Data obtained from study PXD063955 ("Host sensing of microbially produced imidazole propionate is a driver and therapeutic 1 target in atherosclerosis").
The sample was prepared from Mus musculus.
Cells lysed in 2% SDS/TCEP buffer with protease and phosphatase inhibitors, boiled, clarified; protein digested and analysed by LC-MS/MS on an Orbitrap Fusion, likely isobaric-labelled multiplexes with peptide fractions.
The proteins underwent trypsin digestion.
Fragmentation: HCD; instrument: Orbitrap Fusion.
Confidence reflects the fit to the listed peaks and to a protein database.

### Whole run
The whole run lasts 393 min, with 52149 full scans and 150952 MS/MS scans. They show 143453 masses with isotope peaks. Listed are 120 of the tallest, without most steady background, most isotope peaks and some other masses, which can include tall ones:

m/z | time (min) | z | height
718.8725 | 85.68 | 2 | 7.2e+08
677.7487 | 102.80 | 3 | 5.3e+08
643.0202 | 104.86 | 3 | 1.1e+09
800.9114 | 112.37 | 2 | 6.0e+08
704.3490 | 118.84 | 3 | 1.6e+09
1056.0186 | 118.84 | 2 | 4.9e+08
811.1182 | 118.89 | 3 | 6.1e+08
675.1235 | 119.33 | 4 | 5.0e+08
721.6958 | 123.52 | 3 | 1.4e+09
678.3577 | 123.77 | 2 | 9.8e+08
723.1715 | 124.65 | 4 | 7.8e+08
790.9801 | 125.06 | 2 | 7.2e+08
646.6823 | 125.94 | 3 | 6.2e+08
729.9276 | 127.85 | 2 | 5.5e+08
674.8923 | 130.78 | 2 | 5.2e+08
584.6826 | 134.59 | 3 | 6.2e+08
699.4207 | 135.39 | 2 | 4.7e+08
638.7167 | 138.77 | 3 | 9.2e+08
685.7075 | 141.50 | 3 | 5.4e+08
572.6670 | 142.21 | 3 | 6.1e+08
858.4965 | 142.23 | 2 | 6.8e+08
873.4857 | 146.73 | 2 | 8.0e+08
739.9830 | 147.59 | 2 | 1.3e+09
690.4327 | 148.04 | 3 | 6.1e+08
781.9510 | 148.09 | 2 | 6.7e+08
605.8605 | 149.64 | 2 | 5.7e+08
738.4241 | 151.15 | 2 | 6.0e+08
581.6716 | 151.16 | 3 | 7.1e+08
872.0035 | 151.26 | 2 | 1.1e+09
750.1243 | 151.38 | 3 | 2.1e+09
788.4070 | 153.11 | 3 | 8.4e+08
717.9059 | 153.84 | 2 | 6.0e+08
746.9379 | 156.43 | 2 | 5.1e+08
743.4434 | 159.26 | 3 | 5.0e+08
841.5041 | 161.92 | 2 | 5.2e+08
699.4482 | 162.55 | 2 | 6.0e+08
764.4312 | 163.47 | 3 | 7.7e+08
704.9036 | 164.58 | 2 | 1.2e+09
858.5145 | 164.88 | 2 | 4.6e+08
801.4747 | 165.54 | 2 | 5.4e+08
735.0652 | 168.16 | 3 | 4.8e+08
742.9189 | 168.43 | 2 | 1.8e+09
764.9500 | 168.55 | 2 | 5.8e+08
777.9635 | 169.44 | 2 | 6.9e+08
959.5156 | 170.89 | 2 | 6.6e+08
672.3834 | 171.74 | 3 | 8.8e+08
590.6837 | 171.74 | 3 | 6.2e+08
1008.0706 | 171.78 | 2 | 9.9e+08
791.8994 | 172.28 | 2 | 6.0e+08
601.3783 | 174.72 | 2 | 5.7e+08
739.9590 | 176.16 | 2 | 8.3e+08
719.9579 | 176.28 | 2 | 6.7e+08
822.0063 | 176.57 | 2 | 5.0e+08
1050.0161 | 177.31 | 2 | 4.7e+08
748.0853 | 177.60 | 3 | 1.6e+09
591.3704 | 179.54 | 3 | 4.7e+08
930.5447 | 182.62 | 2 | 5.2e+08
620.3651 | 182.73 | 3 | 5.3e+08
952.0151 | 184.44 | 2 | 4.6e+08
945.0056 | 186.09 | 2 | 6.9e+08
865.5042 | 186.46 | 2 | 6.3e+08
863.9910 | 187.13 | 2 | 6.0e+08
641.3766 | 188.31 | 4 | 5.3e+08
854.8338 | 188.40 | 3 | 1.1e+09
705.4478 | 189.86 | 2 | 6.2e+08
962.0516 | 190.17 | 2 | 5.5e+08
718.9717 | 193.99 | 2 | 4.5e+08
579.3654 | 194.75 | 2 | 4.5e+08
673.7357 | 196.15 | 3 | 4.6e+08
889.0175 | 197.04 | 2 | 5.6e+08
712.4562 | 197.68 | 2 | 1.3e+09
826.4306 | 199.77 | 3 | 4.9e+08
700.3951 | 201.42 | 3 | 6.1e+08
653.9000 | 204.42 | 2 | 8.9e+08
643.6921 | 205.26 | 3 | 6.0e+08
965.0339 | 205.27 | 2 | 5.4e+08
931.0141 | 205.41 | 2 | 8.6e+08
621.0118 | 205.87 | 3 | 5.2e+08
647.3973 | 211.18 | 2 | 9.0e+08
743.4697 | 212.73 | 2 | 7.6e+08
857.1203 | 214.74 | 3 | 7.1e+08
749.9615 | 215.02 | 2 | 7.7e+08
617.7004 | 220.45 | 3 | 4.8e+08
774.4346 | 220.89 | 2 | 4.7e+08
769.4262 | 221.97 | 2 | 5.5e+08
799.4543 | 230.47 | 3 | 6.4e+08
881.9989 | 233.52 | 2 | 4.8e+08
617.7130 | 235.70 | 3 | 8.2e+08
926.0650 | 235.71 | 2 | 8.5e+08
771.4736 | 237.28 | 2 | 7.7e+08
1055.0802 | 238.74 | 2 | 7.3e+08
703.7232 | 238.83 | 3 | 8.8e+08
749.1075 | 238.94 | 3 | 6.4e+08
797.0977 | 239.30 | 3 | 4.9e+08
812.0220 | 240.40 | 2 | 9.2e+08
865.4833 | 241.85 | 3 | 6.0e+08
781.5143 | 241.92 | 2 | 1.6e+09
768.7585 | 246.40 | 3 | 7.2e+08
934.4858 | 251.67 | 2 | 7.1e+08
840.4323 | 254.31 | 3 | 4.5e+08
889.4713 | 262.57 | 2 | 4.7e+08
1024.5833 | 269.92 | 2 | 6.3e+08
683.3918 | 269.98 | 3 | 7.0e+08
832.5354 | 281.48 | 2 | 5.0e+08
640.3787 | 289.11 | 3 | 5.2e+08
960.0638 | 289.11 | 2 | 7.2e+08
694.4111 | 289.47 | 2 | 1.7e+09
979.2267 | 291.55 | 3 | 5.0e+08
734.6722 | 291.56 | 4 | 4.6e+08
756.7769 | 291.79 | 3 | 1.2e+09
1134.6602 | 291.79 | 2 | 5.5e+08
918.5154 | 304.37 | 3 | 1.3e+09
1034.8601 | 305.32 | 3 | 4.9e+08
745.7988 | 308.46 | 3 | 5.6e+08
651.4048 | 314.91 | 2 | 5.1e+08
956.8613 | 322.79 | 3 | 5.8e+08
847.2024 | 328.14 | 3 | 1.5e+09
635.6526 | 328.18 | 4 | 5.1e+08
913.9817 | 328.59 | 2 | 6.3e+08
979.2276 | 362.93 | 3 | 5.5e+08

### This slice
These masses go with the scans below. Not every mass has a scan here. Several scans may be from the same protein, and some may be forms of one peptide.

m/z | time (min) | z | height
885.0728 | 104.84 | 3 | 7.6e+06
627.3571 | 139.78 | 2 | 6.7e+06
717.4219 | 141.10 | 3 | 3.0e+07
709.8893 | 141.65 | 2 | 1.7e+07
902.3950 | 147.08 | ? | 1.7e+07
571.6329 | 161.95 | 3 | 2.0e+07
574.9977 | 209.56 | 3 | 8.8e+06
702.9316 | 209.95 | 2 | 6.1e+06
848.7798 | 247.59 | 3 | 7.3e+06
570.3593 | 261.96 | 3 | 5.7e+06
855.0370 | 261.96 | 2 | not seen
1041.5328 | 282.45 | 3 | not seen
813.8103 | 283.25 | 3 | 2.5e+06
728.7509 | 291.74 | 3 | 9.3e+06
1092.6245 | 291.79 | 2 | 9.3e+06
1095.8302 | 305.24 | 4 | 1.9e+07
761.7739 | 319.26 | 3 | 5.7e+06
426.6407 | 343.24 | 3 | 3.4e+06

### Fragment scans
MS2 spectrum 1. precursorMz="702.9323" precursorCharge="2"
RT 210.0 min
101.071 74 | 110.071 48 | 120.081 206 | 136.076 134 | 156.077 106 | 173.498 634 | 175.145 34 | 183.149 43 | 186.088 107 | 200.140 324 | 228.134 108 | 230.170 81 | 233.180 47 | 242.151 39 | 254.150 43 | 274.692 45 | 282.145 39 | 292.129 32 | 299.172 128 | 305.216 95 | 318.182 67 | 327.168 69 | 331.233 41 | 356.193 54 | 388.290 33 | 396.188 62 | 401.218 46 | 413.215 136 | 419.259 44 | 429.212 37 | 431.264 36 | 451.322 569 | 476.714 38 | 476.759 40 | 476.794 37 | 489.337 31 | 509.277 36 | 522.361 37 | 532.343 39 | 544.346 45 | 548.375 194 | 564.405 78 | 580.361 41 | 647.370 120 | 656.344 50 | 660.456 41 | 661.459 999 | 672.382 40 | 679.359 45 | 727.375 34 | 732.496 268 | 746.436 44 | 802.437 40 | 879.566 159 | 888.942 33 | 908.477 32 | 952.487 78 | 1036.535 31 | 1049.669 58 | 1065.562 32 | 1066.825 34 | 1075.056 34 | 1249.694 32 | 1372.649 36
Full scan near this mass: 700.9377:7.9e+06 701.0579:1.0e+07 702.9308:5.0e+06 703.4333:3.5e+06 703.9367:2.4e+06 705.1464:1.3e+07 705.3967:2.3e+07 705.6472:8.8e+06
Likeliest peptide: NIQGLFAPLK(+304.21) (prob. 0.99)
Peak annotations:
immonium Q	101.071
immonium F	120.081
int. QG	186.088
a2	200.140
b2	228.134
int. IQ	242.151
int. IQG	299.172
cleaved tag	305.216
int. GLF	318.182
b3	356.193
b4-NH3	396.188
b4	413.215
y1	451.322
b5-NH3	509.277
y2	564.405
b6-NH3	656.344
y3	661.459
b7-NH3	727.375
y4	732.496
y5	879.566
y7	1049.669

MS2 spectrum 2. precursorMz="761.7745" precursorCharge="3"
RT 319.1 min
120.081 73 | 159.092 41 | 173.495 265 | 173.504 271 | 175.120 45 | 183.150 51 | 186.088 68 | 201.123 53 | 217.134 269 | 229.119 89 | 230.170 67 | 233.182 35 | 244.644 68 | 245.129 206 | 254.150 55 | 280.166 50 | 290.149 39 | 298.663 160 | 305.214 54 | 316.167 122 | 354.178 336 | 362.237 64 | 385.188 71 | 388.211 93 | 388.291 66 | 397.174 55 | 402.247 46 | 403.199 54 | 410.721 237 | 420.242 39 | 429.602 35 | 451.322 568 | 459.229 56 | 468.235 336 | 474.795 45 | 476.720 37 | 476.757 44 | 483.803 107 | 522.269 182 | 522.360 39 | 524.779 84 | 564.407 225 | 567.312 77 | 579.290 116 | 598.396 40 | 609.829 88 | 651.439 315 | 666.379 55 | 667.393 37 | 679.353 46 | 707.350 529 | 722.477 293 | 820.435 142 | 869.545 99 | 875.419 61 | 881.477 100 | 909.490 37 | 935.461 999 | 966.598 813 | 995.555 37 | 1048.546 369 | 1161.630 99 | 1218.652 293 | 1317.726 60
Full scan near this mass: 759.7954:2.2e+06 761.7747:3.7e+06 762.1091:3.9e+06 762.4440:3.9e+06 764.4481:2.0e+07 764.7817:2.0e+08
Likeliest peptide: (+304.21)-GC(+57.02)GQLDLLGVPFASLK(+304.21) (prob. 0.99)
Peak annotations:
immonium F	120.081
int. GQ	186.088
int. SL	201.123
int. PF-CO	217.134
int. LD	229.119
int. PF	245.129
int. GVP	254.150
cleaved tag	305.214
int. PFA	316.167
b1	362.237
int. PFAS	403.199
y1	451.322
y6-H2O++	474.795
y6++	483.803
b2	522.269
y2	564.407
b3	579.290
y3	651.439
a4	679.353
b4	707.350
y4	722.477
b5	820.435
y5	869.545
b6	935.461
y6	966.598
b7	1048.546
b8	1161.630
b9	1218.652
b10	1317.726

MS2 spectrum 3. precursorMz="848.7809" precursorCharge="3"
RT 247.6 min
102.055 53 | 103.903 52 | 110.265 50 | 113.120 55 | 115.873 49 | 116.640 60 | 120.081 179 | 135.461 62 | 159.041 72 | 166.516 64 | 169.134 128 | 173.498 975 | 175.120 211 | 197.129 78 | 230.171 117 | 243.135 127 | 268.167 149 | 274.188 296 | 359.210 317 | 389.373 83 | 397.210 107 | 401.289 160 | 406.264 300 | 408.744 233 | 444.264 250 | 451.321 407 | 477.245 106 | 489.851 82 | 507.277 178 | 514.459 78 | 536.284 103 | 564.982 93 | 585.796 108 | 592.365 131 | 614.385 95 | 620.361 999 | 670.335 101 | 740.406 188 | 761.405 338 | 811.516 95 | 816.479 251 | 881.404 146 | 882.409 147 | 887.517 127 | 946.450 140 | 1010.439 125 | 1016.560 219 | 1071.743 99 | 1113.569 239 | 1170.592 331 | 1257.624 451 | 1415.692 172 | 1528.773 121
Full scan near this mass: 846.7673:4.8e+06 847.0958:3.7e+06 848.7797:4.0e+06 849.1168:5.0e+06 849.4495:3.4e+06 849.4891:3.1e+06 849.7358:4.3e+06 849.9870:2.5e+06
Likeliest peptide: (+304.21)-DSIPVAELSASGPFESHDLLR (prob. 0.99)
Peak annotations:
immonium E	102.055
immonium F	120.081
int. PV-CO	169.134
y1	175.120
int. PV	197.129
int. EL	243.135
int. PVA	268.167
int. PVAE	397.210
y3	401.289
b2	507.277
y10++	585.796
a3	592.365
b3	620.361
y6	740.406
b5	816.479
b6	887.517
b7	1016.560
y9	1113.569
y10	1170.592
y11	1257.624
y13	1415.692
y14	1528.773

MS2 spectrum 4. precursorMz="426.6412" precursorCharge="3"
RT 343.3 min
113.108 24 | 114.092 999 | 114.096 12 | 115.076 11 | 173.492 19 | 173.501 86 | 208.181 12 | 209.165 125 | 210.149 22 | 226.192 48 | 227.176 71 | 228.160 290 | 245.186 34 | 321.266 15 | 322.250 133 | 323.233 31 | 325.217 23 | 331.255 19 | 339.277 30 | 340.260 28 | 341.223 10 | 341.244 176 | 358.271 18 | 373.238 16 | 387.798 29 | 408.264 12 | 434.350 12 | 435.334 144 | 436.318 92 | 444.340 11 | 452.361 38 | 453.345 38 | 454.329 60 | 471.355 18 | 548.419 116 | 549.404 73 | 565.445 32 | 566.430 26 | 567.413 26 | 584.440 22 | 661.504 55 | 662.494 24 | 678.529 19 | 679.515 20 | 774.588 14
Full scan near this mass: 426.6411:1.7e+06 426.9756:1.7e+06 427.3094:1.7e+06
Likeliest peptide: no peptide assigned

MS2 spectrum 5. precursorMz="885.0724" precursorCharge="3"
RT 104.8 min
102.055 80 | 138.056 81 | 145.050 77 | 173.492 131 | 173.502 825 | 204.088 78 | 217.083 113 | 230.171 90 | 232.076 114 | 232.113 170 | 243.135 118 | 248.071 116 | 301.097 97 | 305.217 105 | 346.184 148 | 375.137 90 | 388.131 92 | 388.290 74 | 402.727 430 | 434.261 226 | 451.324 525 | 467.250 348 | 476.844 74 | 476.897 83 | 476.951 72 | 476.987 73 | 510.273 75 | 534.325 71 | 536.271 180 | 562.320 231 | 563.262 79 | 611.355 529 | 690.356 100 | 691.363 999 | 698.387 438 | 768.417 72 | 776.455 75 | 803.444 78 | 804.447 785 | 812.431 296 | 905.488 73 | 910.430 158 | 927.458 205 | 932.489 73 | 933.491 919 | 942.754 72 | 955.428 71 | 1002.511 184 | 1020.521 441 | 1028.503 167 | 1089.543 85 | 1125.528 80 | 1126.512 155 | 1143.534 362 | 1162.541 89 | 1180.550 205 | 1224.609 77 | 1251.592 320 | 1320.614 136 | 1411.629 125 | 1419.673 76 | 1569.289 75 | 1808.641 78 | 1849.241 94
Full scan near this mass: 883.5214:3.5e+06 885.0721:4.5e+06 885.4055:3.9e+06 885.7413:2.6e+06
Likeliest peptide: (+304.21)-EQELESC(+57.02)AC(+57.02)VDTDNSC(+57.02)K(+304.21) (prob. 0.99)
Peak annotations:
immonium E	102.055
int. ES	217.083
int. C(+57.02)A	232.076
int. EL	243.135
int. SC(+57.02)	248.071
cleaved tag	305.217
int. C(+57.02)VD	375.137
b1	434.261
y1	451.324
a2	534.325
b2	562.320
y7-H2O++	563.262
y2	611.355
b3	691.363
y3	698.387
a4	776.455
b4	804.447
y4	812.431
y5-NH3	910.430
y5	927.458
b5	933.491
b6-H2O	1002.511
b6	1020.521
y6	1028.503
y7-H2O	1125.528
y7-NH3	1126.512
y7	1143.534
b7-H2O	1162.541
b7	1180.550
b8	1251.592
b9	1411.629

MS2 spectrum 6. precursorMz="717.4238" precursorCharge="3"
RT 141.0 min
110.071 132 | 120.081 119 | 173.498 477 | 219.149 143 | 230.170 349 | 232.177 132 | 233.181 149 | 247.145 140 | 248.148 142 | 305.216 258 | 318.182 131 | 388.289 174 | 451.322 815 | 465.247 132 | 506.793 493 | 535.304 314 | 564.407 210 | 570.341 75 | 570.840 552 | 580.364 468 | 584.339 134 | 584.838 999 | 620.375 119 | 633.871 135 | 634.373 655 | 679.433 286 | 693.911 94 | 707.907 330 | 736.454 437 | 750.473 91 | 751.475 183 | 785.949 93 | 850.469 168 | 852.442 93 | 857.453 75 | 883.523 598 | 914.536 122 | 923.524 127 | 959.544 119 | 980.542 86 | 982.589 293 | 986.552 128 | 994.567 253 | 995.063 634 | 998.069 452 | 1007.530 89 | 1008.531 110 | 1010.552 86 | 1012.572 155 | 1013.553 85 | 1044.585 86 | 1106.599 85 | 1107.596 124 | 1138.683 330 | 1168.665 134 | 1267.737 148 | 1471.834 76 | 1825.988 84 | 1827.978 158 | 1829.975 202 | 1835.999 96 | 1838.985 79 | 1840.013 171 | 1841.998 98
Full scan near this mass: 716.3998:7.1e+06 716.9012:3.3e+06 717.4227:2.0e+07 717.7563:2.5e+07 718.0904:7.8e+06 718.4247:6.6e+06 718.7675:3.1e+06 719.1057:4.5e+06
Likeliest peptide: (+304.21)-C(+57.02)K(+304.21)DGVVFGVEK(+304.21) (prob. 0.99)
Peak annotations:
immonium F	120.081
int. VF-CO	219.149
int. VF	247.145
cleaved tag	305.216
y1	451.322
b1	465.247
b3++	506.793
b4++	535.304
y2	580.364
b5++	584.838
b6++	634.373
y3	679.433
b7++	707.907
y4	736.454
b9++	785.949
b10++	850.469
y5	883.523
y6	982.589
b3-H2O	994.567
b3	1012.572
y8	1138.683
b5	1168.665
b6	1267.737
b8	1471.834

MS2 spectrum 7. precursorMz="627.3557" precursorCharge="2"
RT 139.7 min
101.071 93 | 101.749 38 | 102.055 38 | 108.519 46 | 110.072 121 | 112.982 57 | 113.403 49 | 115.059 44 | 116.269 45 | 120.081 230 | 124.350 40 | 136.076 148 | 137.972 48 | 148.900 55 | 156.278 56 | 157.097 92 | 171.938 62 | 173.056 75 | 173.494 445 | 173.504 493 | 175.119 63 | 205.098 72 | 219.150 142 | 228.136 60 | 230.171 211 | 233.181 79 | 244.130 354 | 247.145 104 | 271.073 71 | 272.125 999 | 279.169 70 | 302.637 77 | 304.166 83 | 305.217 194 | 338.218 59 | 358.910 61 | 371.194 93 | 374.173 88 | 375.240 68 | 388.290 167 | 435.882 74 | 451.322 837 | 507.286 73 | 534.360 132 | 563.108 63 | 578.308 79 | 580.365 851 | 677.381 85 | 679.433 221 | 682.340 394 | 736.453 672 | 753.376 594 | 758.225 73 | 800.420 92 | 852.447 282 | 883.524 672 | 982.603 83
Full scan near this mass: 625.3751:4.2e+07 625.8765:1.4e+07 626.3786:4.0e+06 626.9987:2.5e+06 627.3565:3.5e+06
Compared with scan 6, the neutral mass is about 896.55 Da lighter. Recurring here: scan 6's y1, y2, y3, y4 and y5. Moved by the same mass: scan 6's b6 to 371.194 (b4 here).
Likeliest peptide: DGVVFGVEK(+304.21) (prob. 0.99)
Peak annotations:
immonium E	102.055
immonium F	120.081
int. GV	157.097
b2	173.056
int. FG	205.098
int. VF-CO	219.150
a3	244.130
int. VF	247.145
b3	272.125
int. VFG	304.166
cleaved tag	305.217
b4	371.194
y1	451.322
y2	580.365
y3	679.433
y4	736.453
y5	883.524

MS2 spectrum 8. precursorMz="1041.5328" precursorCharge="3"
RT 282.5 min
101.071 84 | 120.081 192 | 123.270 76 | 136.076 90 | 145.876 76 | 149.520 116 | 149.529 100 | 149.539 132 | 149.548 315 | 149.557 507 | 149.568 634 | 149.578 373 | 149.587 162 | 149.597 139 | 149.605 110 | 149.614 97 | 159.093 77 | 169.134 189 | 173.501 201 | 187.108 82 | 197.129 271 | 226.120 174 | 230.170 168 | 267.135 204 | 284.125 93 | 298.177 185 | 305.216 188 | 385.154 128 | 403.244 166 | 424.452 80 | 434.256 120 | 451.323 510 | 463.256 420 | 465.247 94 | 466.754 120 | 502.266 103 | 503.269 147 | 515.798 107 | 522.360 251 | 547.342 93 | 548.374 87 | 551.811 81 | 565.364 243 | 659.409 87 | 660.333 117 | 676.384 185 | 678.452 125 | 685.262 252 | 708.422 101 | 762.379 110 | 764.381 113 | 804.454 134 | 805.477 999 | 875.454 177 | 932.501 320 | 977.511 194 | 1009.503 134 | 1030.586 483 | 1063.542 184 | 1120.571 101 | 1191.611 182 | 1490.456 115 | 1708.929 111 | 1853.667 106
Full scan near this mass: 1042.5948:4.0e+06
Likeliest peptide: (+304.21)-ELEQQMQQILDDTSEPQPGEAK(+304.21) (prob. 0.99)
Peak annotations:
immonium Q	101.071
int. PGE	284.125
cleaved tag	305.216
y5++	403.244
b1	434.256
y1	451.323
y7++	515.798
y2	522.360
b2	547.342
b3	676.384
y4	708.422
b4	804.454
y5	805.477
b5	932.501
y7	1030.586
b6	1063.542
b7	1191.611

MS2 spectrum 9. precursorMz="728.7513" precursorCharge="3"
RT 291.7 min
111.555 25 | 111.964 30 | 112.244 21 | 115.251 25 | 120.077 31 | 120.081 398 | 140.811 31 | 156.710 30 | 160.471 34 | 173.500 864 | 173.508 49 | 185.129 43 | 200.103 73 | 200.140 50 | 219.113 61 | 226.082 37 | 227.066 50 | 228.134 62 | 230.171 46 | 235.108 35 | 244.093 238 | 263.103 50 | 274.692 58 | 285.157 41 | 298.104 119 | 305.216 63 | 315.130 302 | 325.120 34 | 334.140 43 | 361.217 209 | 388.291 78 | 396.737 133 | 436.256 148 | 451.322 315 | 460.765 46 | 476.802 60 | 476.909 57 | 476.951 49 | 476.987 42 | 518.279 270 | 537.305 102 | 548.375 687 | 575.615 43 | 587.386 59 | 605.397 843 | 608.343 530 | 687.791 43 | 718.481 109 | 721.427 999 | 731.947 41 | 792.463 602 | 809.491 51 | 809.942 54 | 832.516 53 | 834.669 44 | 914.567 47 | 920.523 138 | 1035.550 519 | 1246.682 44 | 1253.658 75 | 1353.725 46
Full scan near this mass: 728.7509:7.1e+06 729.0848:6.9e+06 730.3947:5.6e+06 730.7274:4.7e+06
Likeliest peptide: (+304.21)-MTALAQDFAVNLGPK(+304.21) (prob. 0.99)
Peak annotations:
immonium F	120.081
int. AL	185.129
int. AQ	200.103
int. NL-CO	200.140
int. FA	219.113
int. NL	228.134
int. DF-CO	235.108
int. QD	244.093
int. DF	263.103
y2++	274.692
int. AVN	285.157
cleaved tag	305.216
int. AQD	315.130
int. DFA	334.140
b1	436.256
y1	451.322
b2	537.305
y2	548.375
y3-H2O	587.386
y3	605.397
b3	608.343
y4	718.481
b4	721.427
b5	792.463
y6-NH3	914.567
b6	920.523
b7	1035.550
b9	1253.658

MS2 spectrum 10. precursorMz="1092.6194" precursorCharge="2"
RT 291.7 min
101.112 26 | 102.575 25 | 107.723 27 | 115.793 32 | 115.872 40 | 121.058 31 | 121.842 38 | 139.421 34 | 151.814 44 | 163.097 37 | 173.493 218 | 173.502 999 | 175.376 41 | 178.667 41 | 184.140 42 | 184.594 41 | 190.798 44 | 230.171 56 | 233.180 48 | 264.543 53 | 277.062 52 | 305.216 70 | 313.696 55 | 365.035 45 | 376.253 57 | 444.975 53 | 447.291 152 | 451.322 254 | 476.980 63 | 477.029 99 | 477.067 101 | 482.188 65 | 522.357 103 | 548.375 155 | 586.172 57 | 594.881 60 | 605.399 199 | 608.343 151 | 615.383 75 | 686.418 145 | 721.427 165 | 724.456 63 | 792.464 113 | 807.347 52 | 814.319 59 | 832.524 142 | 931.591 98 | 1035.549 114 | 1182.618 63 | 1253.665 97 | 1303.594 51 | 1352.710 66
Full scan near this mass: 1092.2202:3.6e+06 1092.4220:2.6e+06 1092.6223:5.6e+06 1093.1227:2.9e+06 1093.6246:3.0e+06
Same neutral mass as scan 9, in a different charge state and at about the same time. Recurring here: that scan's b3, b4, b5, b7, b9, y1, y2 and y3.
Likeliest peptide: (+304.21)-MTALAQDFAVNLGPK(+304.21) (prob. 0.99)
Peak annotations:
cleaved tag	305.216
y1	451.322
y2	548.375
y3	605.399
b3	608.343
b4	721.427
b5	792.464
y5	832.524
y6	931.591
b7	1035.549
b8	1182.618
b9	1253.665

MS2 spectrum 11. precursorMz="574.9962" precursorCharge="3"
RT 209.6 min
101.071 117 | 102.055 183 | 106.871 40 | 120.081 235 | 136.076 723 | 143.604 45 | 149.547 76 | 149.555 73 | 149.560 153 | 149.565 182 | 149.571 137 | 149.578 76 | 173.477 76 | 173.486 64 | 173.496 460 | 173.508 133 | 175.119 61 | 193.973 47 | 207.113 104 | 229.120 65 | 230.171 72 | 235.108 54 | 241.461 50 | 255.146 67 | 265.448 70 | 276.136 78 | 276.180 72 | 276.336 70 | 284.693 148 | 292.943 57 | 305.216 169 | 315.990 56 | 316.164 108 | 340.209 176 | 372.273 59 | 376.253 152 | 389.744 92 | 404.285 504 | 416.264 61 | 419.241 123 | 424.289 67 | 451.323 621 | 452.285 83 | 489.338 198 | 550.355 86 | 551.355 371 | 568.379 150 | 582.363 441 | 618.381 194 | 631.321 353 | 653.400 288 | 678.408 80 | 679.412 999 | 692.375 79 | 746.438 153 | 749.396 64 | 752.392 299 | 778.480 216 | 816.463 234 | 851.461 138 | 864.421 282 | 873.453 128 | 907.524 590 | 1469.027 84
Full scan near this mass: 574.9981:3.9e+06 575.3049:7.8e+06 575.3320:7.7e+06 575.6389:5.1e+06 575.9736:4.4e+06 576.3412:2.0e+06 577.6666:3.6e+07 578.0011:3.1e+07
Likeliest peptide: (+304.21)-VFQVEYAMK(+304.21) (prob. 0.99)
Peak annotations:
immonium Q	101.071
immonium E	102.055
immonium F	120.081
immonium Y	136.076
int. YA-CO	207.113
int. VE	229.120
int. YA	235.108
int. FQ	276.136
cleaved tag	305.216
b1	404.285
y1	451.323
b2	551.355
y2	582.363
y3	653.400
b3	679.412
b4	778.480
y4	816.463
b5	907.524

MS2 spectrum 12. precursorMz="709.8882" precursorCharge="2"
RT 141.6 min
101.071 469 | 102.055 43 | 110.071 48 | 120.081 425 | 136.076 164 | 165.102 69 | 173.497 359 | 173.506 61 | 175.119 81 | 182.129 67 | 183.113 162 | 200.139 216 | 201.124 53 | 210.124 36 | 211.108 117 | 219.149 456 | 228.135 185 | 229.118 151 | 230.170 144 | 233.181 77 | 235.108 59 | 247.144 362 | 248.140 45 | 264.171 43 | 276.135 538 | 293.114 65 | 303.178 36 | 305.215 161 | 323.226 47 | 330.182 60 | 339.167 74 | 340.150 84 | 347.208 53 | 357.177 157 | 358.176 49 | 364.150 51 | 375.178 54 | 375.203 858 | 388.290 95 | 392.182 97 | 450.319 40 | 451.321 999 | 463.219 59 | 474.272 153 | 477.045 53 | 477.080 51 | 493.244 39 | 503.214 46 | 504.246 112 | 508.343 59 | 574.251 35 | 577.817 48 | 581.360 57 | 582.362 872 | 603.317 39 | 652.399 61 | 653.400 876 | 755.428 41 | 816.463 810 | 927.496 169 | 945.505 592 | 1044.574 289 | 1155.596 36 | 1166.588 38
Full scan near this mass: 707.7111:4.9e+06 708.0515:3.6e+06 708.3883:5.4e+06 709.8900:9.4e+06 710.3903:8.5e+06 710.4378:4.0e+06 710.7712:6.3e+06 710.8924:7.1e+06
Relative to scan 11, this peptide measures about 304.20 Da lighter. The peaks in common include that scan's y1, y2, y3 and y4. Shifted by that mass: that scan's b2 to 247.144, b3 to 375.203, b4 to 474.272, b5 to 603.317.
Likeliest peptide: VFQVEYAMK(+304.21) (prob. 0.99)
Peak annotations:
immonium Q	101.071
immonium E	102.055
immonium F	120.081
immonium Y	136.076
int. QV-CO	200.139
int. VE-CO	201.124
int. VE-H2O	211.108
a2	219.149
int. QV	228.135
int. VE	229.118
int. YA	235.108
b2	247.144
int. FQ-CO	248.140
int. FQ	276.135
int. EY	293.114
cleaved tag	305.215
int. QVE-H2O	339.167
a3	347.208
int. QVE	357.177
b3-NH3	358.176
int. EYA	364.150
b3	375.203
int. VEY	392.182
y1	451.321
int. VEYA	463.219
b4	474.272
int. FQVE	504.246
y7-H2O++	577.817
y2	582.362
b5	603.317
y3	653.400
y4	816.463
y5-H2O	927.496
y5	945.505
y6	1044.574
y7-NH3	1155.596

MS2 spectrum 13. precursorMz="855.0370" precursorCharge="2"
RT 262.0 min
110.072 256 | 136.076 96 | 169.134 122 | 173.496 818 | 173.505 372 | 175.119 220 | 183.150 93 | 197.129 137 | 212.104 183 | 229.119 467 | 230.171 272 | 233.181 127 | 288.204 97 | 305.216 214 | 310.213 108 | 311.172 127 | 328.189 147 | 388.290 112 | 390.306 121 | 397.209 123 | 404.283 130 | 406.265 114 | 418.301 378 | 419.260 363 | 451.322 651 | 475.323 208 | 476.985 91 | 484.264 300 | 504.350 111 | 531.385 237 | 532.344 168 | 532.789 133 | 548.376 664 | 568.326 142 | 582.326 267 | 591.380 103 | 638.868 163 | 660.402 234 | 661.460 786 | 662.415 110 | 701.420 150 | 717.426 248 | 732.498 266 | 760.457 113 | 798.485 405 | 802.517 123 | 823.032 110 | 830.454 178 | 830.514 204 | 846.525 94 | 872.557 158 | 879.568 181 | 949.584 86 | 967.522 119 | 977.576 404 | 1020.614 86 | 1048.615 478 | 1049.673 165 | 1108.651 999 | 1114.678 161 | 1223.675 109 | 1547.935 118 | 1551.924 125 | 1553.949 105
Compared with scan 1, the neutral mass is about 304.21 Da heavier. Shared peaks include that scan's y1, y3, y4, y5 and y7. Moved by the same mass: scan 1's b2 to 532.344, b3 to 660.402, b4 to 717.426.
Likeliest peptide: (+304.21)-NIQGLFAPLK(+304.21) (prob. 0.99)
Peak annotations:
cleaved tag	305.216
b1	419.260
y1	451.322
a2	504.350
b2	532.344
b3	660.402
y3	661.460
b4	717.426
y4	732.498
a5	802.517
b5	830.514
precursor-NH3++	846.525
y5	879.568
a6	949.584
b6	977.576
b7	1048.615
y7	1049.673
Probably co-isolated: (+304.21)-VAPEEHPVLLTEAPLNPK(+304.21), charge 3, m/z 854.83; its peaks: b2 475.323, y2 548.376, y3 662.415, b4 701.420, y5 872.557, b6 967.522

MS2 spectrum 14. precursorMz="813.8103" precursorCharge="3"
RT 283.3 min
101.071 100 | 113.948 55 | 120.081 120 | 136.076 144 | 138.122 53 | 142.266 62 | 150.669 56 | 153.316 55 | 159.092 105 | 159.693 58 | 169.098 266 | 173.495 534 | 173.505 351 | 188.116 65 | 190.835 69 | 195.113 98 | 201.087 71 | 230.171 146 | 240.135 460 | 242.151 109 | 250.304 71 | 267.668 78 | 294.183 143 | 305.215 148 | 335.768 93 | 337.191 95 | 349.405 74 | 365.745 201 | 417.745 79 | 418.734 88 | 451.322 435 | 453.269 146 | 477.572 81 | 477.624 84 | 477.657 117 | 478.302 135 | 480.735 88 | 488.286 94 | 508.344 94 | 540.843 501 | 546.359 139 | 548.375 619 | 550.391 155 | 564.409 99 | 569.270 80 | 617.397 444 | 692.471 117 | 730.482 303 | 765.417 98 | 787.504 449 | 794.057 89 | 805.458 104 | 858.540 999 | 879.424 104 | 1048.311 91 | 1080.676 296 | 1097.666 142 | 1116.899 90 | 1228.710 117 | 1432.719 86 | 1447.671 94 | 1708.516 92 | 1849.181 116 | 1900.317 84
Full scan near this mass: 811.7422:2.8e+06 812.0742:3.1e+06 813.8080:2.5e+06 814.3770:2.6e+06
Likeliest peptide: (+304.21)-LQALQPAAMMPPVPAAPK(+304.21) (prob. 0.99)
Peak annotations:
immonium Q	101.071
int. PA	169.098
int. PP	195.113
int. PAA	240.135
int. LQ	242.151
int. PPV	294.183
cleaved tag	305.215
int. PAAP	337.191
y1	451.322
y8++	540.843
b2	546.359
y2	548.375
b3	617.397
b4	730.482
y5	787.504
b5	858.540
y8	1080.676
b8	1097.666
b9	1228.710

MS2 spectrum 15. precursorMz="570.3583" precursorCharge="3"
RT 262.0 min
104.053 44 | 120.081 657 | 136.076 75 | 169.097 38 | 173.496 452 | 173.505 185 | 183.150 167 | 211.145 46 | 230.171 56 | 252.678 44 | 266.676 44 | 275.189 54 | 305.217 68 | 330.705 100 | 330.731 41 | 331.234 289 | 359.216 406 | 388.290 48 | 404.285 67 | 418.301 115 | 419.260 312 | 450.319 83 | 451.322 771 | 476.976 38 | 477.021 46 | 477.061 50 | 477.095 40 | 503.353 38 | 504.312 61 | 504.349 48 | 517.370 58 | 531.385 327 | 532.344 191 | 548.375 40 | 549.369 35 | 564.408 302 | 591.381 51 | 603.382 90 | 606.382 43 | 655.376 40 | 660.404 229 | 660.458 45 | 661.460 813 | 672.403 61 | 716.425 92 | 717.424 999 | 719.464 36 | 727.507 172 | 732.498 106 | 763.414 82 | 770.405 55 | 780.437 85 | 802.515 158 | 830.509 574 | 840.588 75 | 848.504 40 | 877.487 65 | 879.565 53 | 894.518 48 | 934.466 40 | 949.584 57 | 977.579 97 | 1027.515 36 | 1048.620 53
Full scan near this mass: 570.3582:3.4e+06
The same neutral mass as scan 13, in a different charge state and at about the same time. Shared peaks include that scan's b4, b5, b6, b7, y1, y3, y4 and y5.
Likeliest peptide: (+304.21)-NIQGLFAPLK(+304.21) (prob. 0.99)
Peak annotations:
immonium F	120.081
int. AP	169.097
int. PL-CO	183.150
int. PL	211.145
cleaved tag	305.217
y3++	331.234
b1	419.260
y1	451.322
a2	504.349
b2	532.344
y2	564.408
b3	660.404
y3	661.460
b4	717.424
y4	732.498
a5	802.515
b5	830.509
y5	879.565
a6	949.584
b6	977.579
b7	1048.620

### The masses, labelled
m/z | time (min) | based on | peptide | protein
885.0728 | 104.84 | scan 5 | (+304.21)-EQELESC(+57.02)AC(+57.02)VDTDNSC(+57.02)K(+304.21) | Adam17
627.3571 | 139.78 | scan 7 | DGVVFGVEK(+304.21) | Psma3
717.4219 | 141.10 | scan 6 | (+304.21)-C(+57.02)K(+304.21)DGVVFGVEK(+304.21) | Psma3
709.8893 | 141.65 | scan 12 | VFQVEYAMK(+304.21) | Psma3
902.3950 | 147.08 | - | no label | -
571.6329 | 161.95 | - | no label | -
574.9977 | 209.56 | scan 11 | (+304.21)-VFQVEYAMK(+304.21) | Psma3
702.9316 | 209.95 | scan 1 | NIQGLFAPLK(+304.21) | Pomp
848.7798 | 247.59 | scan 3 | (+304.21)-DSIPVAELSASGPFESHDLLR | Pomp
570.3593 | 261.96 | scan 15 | (+304.21)-NIQGLFAPLK(+304.21) | Pomp
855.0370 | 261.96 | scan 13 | (+304.21)-NIQGLFAPLK(+304.21) | Pomp
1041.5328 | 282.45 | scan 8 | (+304.21)-ELEQQMQQILDDTSEPQPGEAK(+304.21) | Cpt1a
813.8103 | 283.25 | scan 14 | (+304.21)-LQALQPAAMMPPVPAAPK(+304.21) | Adam17
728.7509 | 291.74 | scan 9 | (+304.21)-MTALAQDFAVNLGPK(+304.21) | Cpt1a
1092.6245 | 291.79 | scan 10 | (+304.21)-MTALAQDFAVNLGPK(+304.21) | Cpt1a
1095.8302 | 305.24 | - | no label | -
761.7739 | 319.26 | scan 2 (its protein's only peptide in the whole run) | (+304.21)-GC(+57.02)GQLDLLGVPFASLK(+304.21) | Chtf18 (rests on one peptide)
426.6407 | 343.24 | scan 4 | no label | -

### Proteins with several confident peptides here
- Scans 1, 3, 13 and 15: 2 peptides of Proteasome maturation protein (Pomp, Q9CQT5). These scans cover residues 12-32 and 69-78 of its 141 residues.
- Scans 5 and 14: 2 peptides of Disintegrin and metalloproteinase domain-containing protein 17 (Adam17, Q9Z0F8). These scans cover residues 585-601 and 739-756 of its 827 residues.
- Scans 6, 7, 11 and 12: 3 peptides of Proteasome subunit alpha type-3 (Psma3, O70435). These scans cover residues 21-29 and 42-52 of its 255 residues.
- Scans 8, 9 and 10: 2 peptides of Carnitine O-palmitoyltransferase 1, liver isoform (Cpt1a, P97742). These scans cover residues 202-216 and 358-379 of its 773 residues.